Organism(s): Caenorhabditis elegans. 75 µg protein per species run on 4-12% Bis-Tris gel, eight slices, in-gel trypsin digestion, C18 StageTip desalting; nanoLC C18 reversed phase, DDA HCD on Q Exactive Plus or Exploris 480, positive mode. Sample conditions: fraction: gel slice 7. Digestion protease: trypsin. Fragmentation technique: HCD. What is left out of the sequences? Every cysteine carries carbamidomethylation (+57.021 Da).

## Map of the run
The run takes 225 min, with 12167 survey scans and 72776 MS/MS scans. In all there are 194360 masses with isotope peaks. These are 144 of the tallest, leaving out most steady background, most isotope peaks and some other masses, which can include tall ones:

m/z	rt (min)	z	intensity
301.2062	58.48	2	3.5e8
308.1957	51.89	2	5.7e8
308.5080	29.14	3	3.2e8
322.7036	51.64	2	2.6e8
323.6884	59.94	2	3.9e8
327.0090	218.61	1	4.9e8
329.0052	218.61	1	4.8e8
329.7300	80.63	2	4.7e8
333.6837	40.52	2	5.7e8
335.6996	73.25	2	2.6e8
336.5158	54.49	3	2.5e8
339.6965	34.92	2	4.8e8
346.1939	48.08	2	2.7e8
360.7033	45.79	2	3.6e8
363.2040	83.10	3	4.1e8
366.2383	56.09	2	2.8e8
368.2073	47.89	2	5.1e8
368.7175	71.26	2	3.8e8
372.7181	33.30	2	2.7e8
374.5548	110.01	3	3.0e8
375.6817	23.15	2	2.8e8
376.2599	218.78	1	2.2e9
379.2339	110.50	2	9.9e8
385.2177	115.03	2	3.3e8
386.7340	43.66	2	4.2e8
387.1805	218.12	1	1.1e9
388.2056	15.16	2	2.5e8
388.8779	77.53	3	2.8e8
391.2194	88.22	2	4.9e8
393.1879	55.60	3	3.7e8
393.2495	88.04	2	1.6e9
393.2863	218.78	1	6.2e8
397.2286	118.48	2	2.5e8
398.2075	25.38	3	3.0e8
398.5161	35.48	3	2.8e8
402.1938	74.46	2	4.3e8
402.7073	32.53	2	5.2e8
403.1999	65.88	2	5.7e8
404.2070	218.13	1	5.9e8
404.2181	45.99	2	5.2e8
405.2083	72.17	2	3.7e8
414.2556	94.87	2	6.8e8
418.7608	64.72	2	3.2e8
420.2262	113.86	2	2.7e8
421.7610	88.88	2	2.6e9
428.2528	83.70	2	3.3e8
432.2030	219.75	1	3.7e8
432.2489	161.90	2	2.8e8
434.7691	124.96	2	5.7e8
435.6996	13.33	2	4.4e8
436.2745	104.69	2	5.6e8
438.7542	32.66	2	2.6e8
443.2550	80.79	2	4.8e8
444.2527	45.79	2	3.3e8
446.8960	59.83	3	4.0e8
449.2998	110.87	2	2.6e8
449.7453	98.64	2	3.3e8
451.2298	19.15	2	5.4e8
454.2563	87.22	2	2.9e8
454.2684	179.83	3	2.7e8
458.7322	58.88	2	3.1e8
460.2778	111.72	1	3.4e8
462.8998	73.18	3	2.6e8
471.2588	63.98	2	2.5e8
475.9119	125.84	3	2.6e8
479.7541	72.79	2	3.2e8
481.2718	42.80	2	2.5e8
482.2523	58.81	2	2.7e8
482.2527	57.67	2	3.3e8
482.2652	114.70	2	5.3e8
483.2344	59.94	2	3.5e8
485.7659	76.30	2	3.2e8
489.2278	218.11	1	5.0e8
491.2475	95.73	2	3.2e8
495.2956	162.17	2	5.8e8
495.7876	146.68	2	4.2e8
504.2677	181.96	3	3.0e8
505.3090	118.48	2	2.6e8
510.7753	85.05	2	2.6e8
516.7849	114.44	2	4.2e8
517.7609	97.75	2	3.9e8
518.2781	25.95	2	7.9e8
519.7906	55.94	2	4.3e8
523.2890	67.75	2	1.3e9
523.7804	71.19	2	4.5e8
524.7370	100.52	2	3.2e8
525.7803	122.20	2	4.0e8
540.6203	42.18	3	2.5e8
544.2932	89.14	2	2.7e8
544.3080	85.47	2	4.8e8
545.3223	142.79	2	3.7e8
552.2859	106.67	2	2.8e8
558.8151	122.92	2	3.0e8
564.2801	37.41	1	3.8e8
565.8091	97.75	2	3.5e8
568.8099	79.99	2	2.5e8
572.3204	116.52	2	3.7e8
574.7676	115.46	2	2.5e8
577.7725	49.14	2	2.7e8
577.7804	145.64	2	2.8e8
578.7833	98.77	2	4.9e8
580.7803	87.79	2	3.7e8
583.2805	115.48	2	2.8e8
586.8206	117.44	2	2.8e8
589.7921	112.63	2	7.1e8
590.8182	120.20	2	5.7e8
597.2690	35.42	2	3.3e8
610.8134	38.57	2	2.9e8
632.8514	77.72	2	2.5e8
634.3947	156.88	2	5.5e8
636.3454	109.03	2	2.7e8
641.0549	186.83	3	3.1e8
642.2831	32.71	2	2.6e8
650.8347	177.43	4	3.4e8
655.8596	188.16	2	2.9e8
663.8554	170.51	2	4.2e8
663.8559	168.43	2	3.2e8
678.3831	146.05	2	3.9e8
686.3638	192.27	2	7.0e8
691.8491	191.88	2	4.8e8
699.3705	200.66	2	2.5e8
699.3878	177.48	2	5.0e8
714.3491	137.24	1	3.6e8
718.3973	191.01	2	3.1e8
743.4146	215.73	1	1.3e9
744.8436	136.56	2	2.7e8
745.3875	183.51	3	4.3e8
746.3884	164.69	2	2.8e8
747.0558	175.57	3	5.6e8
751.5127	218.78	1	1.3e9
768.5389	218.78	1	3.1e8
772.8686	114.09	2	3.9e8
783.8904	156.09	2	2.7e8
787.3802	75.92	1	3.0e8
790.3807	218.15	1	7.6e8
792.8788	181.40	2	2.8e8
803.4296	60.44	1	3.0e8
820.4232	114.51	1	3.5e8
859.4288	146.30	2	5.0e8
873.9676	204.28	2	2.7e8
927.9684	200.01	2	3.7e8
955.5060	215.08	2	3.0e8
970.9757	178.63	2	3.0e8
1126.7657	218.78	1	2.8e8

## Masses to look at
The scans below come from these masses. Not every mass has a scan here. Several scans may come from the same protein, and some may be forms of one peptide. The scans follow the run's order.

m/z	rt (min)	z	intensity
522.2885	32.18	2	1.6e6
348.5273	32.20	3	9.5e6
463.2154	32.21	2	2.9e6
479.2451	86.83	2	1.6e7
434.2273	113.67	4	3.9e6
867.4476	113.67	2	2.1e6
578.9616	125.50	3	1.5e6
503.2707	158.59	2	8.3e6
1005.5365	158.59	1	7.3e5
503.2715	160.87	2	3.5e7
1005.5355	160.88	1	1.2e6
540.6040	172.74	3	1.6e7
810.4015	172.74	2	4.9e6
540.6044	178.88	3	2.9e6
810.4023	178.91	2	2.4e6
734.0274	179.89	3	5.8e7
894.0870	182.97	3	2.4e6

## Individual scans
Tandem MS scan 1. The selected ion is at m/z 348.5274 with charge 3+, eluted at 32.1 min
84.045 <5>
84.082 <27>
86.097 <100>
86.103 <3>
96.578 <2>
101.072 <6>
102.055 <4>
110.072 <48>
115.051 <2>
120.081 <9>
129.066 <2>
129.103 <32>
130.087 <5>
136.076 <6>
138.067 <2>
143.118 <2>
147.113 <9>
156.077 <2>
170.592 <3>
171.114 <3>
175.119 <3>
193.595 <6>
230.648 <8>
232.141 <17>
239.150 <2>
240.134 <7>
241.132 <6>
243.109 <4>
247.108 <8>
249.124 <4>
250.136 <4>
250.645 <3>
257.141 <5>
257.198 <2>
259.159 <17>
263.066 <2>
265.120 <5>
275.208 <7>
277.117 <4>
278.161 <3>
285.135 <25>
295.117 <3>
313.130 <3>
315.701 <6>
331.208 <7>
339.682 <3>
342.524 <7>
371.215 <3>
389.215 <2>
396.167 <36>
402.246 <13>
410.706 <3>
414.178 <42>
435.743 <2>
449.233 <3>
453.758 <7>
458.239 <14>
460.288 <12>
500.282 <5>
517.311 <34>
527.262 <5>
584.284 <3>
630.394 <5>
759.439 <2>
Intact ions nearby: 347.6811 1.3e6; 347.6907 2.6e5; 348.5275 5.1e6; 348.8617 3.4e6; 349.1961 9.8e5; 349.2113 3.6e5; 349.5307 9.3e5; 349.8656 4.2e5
Plausible peptides:
- HFELGGQKK (prob. 0.99)
Marked peaks:
y1: 147.113
y2: 275.208
y4: 460.288
y4^2+: 230.648
y5: 517.311
y5^2+: 259.159
y6: 630.394
y6^2+: 315.701
y7: 759.439
y8^2+: 453.758
b2: 285.135
b3: 414.178
b4: 527.262
b5: 584.284
b8^2+: 449.233
y1-H2O: 129.103
y1-NH3: 130.087
y2-H2O: 257.198
y5-NH3: 500.282
y5-NH3^2+: 250.645
y7-H2O^2+: 371.215
b3-H2O: 396.167
a2: 257.141
precursor-H2O^3+: 342.524
internal GG: 115.051
internal LG-CO: 143.118
internal LG: 171.114
internal GGQ: 243.109
internal FE-CO: 249.124
internal FE: 277.117
immonium E-H2O: 84.045
immonium K-NH3: 84.082
immonium L/I: 86.097
immonium Q: 101.072
immonium E: 102.055
immonium H: 110.072
immonium F: 120.081

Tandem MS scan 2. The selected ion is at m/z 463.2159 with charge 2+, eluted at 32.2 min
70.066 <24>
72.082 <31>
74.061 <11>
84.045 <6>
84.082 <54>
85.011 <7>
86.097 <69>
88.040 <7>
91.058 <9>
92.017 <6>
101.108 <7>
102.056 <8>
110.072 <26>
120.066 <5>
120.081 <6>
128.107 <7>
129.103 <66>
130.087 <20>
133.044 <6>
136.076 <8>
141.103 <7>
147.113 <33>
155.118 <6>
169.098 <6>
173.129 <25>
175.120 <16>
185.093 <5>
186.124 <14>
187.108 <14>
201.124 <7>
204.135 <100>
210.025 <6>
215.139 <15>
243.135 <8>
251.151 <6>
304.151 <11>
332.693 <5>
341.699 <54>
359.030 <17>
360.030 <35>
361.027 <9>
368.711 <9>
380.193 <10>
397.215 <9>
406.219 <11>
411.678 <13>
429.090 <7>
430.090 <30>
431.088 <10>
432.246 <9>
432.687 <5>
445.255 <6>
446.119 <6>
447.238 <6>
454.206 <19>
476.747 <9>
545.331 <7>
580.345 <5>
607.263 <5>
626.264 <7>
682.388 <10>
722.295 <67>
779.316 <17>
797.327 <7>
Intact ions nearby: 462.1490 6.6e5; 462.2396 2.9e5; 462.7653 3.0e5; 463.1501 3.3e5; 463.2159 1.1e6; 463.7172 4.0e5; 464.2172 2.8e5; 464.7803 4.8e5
Plausible peptides:
- [Acetyl]-RTFCDGK (prob. 0.80)
Marked peaks:
y1: 147.113
y2: 204.135
y5: 626.264
b3: 447.238
b4: 607.263
b5: 722.295
b6: 779.316
y1-H2O: 129.103
y1-NH3: 130.087
y2-H2O: 186.124
y2-NH3: 187.108
precursor-H2O^2+: 454.206
immonium T: 74.061
immonium K-NH3: 84.082
immonium D: 88.040
immonium K: 101.108
immonium F: 120.081
immonium C(cam): 133.044

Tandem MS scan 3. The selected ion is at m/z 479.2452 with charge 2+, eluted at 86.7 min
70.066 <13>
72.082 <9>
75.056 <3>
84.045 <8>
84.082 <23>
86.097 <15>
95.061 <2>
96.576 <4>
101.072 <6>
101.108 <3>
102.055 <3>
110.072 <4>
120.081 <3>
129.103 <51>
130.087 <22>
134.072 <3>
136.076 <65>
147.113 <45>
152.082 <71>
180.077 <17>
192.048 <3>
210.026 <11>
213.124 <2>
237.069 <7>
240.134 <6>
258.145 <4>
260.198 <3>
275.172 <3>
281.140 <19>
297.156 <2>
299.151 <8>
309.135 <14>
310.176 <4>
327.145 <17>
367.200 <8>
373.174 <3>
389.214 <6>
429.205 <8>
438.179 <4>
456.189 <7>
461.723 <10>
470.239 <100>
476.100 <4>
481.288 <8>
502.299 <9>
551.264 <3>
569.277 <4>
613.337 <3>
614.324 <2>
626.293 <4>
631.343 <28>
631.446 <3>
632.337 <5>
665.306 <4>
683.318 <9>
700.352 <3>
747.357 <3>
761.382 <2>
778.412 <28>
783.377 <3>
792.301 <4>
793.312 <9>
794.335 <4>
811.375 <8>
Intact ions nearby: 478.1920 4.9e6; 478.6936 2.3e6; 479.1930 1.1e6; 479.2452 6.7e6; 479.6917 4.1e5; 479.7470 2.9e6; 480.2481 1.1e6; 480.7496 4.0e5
Plausible peptides:
- [Acetyl]-HFELGGQK (prob. 0.85)
Marked peaks:
y1: 147.113
y2: 275.172
y4: 389.214
y5: 502.299
y6: 631.343
y7: 778.412
b1: 180.077
b2: 327.145
b3: 456.189
b4: 569.277
b5: 626.293
b6: 683.318
b7: 811.375
y1-H2O: 129.103
y1-NH3: 130.087
y2-NH3: 258.145
y6-H2O: 613.337
y7-NH3: 761.382
b2-H2O: 309.135
b3-H2O: 438.179
b4-H2O: 551.264
b6-H2O: 665.306
a1: 152.082
a2: 299.151
a7: 783.377
precursor-H2O^2+: 470.239
immonium E-H2O: 84.045
immonium K-NH3: 84.082
immonium L/I: 86.097
immonium Q: 101.072
immonium K: 101.108
immonium E: 102.055
immonium H: 110.072
immonium F: 120.081

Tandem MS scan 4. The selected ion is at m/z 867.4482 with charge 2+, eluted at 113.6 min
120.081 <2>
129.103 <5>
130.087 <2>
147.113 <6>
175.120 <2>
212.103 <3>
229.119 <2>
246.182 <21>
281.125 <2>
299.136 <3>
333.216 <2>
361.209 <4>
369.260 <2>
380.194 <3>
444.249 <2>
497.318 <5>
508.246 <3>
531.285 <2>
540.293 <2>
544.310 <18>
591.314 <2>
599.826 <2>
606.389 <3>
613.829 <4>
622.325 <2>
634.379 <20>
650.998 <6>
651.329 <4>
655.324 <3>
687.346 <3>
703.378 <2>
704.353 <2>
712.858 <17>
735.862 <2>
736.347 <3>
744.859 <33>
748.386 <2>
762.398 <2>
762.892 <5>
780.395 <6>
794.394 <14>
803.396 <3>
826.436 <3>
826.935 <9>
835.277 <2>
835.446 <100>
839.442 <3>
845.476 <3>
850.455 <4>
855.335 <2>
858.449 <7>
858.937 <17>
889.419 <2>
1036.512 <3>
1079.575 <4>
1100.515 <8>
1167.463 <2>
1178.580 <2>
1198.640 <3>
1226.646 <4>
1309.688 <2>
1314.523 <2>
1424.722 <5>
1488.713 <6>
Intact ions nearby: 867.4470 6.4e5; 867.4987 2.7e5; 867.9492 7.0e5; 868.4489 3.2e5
Plausible peptides:
- RLVQHPNSYFMDVK (prob. 0.80)
- RLVQHPNSFYMDVK (prob. 0.20)
Marked peaks (top candidate):
y1: 147.113
y2: 246.182
y3: 361.209
y7: 889.419
y9: 1100.515
b3: 369.260
b4: 497.318
b5: 634.379
b7: 845.476
b11^2+: 687.346
b12: 1488.713
b12^2+: 744.859
b13^2+: 794.394
y1-H2O: 129.103
y1-NH3: 130.087
y13-H2O^2+: 780.395
b12-H2O^2+: 735.862
b12-NH3^2+: 736.347
a5: 606.389
precursor-H2O^2+: 858.449
precursor-NH3^2+: 858.937
internal PNS-H2O: 281.125
internal PNS: 299.136
immonium F: 120.081

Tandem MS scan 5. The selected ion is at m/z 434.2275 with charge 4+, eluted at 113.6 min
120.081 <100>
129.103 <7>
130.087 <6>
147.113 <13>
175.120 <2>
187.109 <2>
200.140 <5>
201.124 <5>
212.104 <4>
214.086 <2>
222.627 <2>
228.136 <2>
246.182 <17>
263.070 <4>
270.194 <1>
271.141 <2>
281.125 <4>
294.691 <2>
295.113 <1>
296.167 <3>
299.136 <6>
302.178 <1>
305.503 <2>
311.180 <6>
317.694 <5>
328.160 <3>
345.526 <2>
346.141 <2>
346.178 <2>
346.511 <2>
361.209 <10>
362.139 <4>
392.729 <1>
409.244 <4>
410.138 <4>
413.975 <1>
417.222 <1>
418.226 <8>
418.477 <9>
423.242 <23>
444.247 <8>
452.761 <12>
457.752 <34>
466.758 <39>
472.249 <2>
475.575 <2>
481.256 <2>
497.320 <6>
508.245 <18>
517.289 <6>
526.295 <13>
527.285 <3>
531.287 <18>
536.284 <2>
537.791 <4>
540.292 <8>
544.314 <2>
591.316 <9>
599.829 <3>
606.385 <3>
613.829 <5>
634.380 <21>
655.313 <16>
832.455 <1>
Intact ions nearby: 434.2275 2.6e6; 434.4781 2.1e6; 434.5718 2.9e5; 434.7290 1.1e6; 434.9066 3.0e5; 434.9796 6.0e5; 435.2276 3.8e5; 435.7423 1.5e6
Plausible peptides:
- RLVQHPNSYFMDVK (prob. 0.55)
- RLVQHPNSFYMDVK (prob. 0.40)
Marked peaks (top candidate):
y1: 147.113
y2: 246.182
y3: 361.209
b2: 270.194
b4: 497.320
b5: 634.380
b5^2+: 317.694
b7^2+: 423.242
b8^2+: 466.758
y1-H2O: 129.103
y1-NH3: 130.087
b8-H2O^2+: 457.752
a5: 606.385
internal VQ-CO: 200.140
internal PN: 212.104
internal VQ: 228.136
internal PNS-H2O: 281.125
internal PNS: 299.136
immonium F: 120.081

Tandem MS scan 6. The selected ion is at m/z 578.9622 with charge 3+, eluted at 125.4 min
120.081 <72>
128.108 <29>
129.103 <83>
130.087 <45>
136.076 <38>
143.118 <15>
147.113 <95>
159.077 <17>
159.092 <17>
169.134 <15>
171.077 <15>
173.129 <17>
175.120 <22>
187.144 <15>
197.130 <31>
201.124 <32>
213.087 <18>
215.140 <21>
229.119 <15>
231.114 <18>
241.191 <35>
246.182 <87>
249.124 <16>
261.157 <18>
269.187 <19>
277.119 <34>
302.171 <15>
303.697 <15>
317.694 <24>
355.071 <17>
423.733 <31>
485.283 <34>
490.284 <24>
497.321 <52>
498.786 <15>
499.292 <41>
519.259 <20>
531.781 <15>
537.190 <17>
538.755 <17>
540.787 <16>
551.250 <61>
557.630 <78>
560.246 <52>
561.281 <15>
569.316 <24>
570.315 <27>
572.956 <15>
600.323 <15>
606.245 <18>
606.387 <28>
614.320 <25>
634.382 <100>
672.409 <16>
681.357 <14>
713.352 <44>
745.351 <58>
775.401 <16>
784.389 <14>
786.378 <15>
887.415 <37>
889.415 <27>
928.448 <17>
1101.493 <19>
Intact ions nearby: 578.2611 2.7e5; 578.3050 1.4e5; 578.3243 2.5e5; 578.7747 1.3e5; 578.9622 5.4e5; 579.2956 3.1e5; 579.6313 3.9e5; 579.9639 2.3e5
Plausible peptides:
- RLVQHPN[Deamidated]SYFMDVK (prob. 0.80)
Marked peaks:
y1: 147.113
y2: 246.182
y7: 889.415
y9: 1101.493
y9^2+: 551.250
b4: 497.321
b5: 634.382
b5^2+: 317.694
b7^2+: 423.733
b12^2+: 745.351
y1-H2O: 129.103
y1-NH3: 130.087
b13-NH3^2+: 786.378
a5: 606.387
precursor-H2O^3+: 572.956
immonium F: 120.081
immonium Y: 136.076

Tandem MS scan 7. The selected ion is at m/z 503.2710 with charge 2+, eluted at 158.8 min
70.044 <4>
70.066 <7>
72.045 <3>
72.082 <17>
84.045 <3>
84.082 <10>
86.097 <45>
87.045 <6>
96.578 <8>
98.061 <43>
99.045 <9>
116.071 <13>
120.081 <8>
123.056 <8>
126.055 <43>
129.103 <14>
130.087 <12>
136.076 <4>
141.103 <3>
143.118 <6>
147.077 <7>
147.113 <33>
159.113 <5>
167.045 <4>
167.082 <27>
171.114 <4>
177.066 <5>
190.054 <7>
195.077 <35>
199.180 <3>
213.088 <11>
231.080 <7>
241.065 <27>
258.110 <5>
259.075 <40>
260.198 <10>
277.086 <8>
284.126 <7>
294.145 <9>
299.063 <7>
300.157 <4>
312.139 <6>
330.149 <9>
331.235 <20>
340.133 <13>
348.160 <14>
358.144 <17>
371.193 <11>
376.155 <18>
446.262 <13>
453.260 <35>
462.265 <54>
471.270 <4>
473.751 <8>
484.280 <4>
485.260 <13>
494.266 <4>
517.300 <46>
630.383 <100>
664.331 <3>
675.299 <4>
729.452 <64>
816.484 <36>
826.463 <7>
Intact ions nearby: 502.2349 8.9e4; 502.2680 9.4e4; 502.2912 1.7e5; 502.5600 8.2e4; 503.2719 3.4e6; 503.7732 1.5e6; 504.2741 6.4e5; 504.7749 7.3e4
Plausible peptides:
- [Acetyl]-M[Oxidation]SVLEQLK (prob. 0.90)
Marked peaks:
y1: 147.113
y2: 260.198
y4: 517.300
y5: 630.383
y6: 729.452
y7: 816.484
b1: 190.054
b2: 277.086
b3: 376.155
y1-H2O: 129.103
y1-NH3: 130.087
b2-CH4SO: 213.088
b2-H2O: 259.075
b3-H2O: 358.144
a3: 348.160
precursor-CH4SO^2+: 471.270
precursor-H2O^2+: 494.266
internal EQ: 258.110
internal LEQ: 371.193
internal LEQL: 484.280
immonium V: 72.082
immonium E-H2O: 84.045
immonium K-NH3: 84.082
immonium L/I: 86.097

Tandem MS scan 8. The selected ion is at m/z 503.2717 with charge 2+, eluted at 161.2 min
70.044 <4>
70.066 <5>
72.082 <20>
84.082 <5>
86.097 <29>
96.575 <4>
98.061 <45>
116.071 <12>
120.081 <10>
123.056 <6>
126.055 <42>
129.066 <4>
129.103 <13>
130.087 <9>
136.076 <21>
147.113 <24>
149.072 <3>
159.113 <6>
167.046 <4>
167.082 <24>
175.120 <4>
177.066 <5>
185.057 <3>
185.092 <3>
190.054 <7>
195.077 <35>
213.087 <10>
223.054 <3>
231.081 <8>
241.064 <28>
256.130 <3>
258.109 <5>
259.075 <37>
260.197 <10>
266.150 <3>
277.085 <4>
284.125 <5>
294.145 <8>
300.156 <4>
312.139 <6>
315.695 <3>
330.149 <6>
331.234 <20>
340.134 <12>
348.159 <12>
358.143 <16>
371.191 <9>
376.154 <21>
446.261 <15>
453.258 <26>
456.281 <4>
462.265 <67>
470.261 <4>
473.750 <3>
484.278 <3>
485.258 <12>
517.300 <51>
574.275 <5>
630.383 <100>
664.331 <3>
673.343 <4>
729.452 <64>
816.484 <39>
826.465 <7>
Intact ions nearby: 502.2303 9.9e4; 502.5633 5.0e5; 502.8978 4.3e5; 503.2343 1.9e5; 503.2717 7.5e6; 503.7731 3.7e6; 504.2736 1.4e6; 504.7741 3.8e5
The same precursor as scan 7, but 2 min later. Shared peaks include scan 7's b2, b3, y1, y2, y4, y5, y6 and y7.
Plausible peptides:
- [Acetyl]-M[Oxidation]SVLEQLK (prob. 0.90)
Marked peaks:
y1: 147.113
y2: 260.197
y4: 517.300
y5: 630.383
y5^2+: 315.695
y6: 729.452
y7: 816.484
b1: 190.054
b2: 277.085
b3: 376.154
y1-H2O: 129.103
y1-NH3: 130.087
b2-CH4SO: 213.087
b2-H2O: 259.075
b3-H2O: 358.143
a3: 348.159
internal EQ: 258.109
internal LEQ: 371.191
internal VLEQ: 470.261
internal LEQL: 484.278
immonium V: 72.082
immonium K-NH3: 84.082
immonium L/I: 86.097

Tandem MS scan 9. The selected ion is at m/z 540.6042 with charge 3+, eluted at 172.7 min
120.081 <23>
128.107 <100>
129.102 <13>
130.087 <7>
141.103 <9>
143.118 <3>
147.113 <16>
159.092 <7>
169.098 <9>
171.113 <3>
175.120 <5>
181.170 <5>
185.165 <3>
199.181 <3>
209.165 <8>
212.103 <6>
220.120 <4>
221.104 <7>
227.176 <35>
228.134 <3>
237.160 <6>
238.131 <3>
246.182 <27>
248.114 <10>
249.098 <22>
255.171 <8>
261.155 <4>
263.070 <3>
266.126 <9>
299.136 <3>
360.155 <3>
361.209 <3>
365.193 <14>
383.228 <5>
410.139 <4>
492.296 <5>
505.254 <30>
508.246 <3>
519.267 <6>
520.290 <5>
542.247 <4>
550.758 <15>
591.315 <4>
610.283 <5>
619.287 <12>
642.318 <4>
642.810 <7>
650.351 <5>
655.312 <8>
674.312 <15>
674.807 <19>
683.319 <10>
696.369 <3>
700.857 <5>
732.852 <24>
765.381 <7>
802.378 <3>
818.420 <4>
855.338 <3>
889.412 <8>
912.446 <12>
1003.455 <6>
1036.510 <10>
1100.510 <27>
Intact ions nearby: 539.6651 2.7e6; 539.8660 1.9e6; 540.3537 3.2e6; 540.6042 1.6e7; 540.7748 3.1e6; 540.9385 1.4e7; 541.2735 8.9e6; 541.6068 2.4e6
Plausible peptides:
- [Acetyl]-LVQHPNSYFMDVK (prob. 0.85)
Marked peaks:
y1: 147.113
y2: 246.182
y3: 361.209
y6: 802.378
y7: 889.412
y8: 1003.455
y9: 1100.510
y9^2+: 550.758
y10^2+: 619.287
y11^2+: 683.319
y12^2+: 732.852
b2: 255.171
b3: 383.228
b4: 520.290
b7: 818.420
y1-H2O: 129.102
y1-NH3: 130.087
y9-NH3^2+: 542.247
y10-H2O^2+: 610.283
y11-H2O^2+: 674.312
y11-NH3^2+: 674.807
b2-H2O: 237.160
a1: 128.107
a2: 227.176
a4: 492.296
internal PN: 212.103
internal VQ: 228.134
internal QH-CO: 238.131
internal QH: 266.126
internal PNS: 299.136
internal VQH: 365.193
immonium F: 120.081

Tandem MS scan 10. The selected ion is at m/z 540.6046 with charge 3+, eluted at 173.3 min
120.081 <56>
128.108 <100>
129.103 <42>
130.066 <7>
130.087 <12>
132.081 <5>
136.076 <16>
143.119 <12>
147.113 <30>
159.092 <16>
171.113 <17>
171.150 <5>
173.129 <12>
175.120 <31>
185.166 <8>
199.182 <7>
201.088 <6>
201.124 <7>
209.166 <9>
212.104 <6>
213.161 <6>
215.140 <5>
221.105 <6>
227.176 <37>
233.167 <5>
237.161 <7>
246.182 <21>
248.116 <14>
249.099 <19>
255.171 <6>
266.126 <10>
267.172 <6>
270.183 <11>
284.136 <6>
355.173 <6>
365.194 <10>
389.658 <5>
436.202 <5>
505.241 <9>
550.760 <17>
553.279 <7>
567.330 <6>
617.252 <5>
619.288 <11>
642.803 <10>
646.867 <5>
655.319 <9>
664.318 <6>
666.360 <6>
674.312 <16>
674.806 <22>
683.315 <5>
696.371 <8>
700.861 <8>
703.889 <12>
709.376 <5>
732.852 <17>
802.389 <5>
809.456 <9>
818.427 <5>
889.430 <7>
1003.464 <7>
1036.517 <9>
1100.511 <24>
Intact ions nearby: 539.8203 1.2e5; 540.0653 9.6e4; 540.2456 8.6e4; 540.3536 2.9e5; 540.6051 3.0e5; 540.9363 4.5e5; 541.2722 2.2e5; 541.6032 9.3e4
The same precursor as scan 9. The peaks in common include scan 9's y2, y6, y8, y9, y9^2+, y10^2+, y11^2+ and y12^2+.
Plausible peptides:
- [Acetyl]-LVQHPNSYFMDVK (prob. 0.85)
Marked peaks:
y1: 147.113
y2: 246.182
y6: 802.389
y8: 1003.464
y9: 1100.511
y9^2+: 550.760
y10^2+: 619.288
y11^2+: 683.315
y12^2+: 732.852
b2: 255.171
b7: 818.427
y1-H2O: 129.103
y1-NH3: 130.087
y7-H2O^2+: 436.202
y11-H2O^2+: 674.312
y11-NH3^2+: 674.806
b2-H2O: 237.161
a1: 128.108
a2: 227.176
internal PN: 212.104
internal QH: 266.126
internal VQH: 365.194
immonium F: 120.081
immonium Y: 136.076

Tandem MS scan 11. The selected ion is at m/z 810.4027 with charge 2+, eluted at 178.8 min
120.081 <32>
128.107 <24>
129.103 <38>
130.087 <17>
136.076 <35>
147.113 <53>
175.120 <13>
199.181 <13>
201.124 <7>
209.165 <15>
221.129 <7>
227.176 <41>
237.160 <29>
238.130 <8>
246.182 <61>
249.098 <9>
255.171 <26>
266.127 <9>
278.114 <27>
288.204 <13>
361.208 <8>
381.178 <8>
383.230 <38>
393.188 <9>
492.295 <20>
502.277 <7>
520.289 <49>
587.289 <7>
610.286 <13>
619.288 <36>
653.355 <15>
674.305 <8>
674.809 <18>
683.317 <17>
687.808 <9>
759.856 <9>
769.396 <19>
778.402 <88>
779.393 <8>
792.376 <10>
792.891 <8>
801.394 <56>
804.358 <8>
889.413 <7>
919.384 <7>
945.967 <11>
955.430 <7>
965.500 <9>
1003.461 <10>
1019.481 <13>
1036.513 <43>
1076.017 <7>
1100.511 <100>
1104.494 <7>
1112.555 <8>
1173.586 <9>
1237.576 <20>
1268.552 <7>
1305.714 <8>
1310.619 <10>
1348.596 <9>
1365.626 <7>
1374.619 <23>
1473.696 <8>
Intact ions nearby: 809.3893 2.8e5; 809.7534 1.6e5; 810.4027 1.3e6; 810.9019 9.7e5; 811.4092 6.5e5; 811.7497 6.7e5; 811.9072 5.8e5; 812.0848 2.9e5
The same neutral mass as scan 9, in a different charge state, but 6 min later. Shared peaks include that scan's y1, y2, y3, y7, y8, y9, y10^2+ and y11^2+.
Plausible peptides:
- [Acetyl]-LVQHPNSYFMDVK (prob. 0.85)
Marked peaks:
y1: 147.113
y2: 246.182
y3: 361.208
y7: 889.413
y8: 1003.461
y9: 1100.511
y10: 1237.576
y10^2+: 619.288
y11: 1365.626
y11^2+: 683.317
b2: 255.171
b3: 383.230
b4: 520.289
b11: 1374.619
b11^2+: 687.808
b12: 1473.696
y1-H2O: 129.103
y1-NH3: 130.087
y10-H2O^2+: 610.286
y11-NH3: 1348.596
y11-NH3^2+: 674.809
b2-H2O: 237.160
b4-H2O: 502.277
a1: 128.107
a2: 227.176
a4: 492.295
precursor-H2O^2+: 801.394
internal QH-CO: 238.130
internal QH: 266.127
immonium F: 120.081
immonium Y: 136.076

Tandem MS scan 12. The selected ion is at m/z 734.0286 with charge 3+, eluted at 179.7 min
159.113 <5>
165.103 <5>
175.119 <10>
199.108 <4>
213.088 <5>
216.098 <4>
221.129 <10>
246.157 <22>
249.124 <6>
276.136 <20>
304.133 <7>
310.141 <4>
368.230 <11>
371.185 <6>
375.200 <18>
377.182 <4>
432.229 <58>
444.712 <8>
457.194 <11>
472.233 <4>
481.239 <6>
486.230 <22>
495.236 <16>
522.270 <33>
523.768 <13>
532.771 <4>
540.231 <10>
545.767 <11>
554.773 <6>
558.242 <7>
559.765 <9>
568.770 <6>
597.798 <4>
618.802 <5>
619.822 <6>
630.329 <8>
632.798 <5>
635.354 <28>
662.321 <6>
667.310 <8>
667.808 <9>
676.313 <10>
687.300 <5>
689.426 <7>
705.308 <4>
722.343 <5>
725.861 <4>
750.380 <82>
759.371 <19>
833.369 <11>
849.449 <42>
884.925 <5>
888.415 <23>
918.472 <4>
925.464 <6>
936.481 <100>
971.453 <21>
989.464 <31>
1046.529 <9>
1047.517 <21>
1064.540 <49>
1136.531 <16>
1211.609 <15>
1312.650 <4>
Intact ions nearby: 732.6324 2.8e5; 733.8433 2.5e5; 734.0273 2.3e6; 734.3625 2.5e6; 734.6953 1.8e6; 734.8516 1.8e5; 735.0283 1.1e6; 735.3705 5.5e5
Plausible peptides: no peptide assigned

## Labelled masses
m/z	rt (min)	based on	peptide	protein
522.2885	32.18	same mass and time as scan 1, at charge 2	HFELGGQKK	rpl-36A
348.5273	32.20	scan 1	HFELGGQKK	rpl-36A
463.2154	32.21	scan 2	[Acetyl]-RTFCDGK (uncertain)	rpl-36A, if the peptide is right
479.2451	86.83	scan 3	[Acetyl]-HFELGGQK	rpl-36A
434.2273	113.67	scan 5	RLVQHPNSYFMDVK (uncertain)	rps-27, if the peptide is right
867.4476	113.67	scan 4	RLVQHPNSYFMDVK (uncertain)	rps-27, if the peptide is right
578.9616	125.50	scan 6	RLVQHPN[Deamidated]SYFMDVK (uncertain)	rps-27, if the peptide is right
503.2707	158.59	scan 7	[Acetyl]-M[Oxidation]SVLEQLK	tald-1
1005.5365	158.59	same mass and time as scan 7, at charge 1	[Acetyl]-M[Oxidation]SVLEQLK	tald-1
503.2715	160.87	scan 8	[Acetyl]-M[Oxidation]SVLEQLK	tald-1
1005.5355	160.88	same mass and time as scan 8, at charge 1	[Acetyl]-M[Oxidation]SVLEQLK	tald-1
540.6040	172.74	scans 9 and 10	[Acetyl]-LVQHPNSYFMDVK	rps-27
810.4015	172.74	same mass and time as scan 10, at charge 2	[Acetyl]-LVQHPNSYFMDVK	rps-27
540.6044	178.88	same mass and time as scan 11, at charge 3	[Acetyl]-LVQHPNSYFMDVK	rps-27
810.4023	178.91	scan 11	[Acetyl]-LVQHPNSYFMDVK	rps-27
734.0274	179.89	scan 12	no label	-
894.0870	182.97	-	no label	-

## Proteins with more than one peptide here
- Scans 1 and 3: 2 peptides of Large ribosomal subunit protein eL42 (rpl-36A, P48166, Caenorhabditis elegans). These scans cover residues 89-97 of its 105 residues. Scan 2 may belong here too.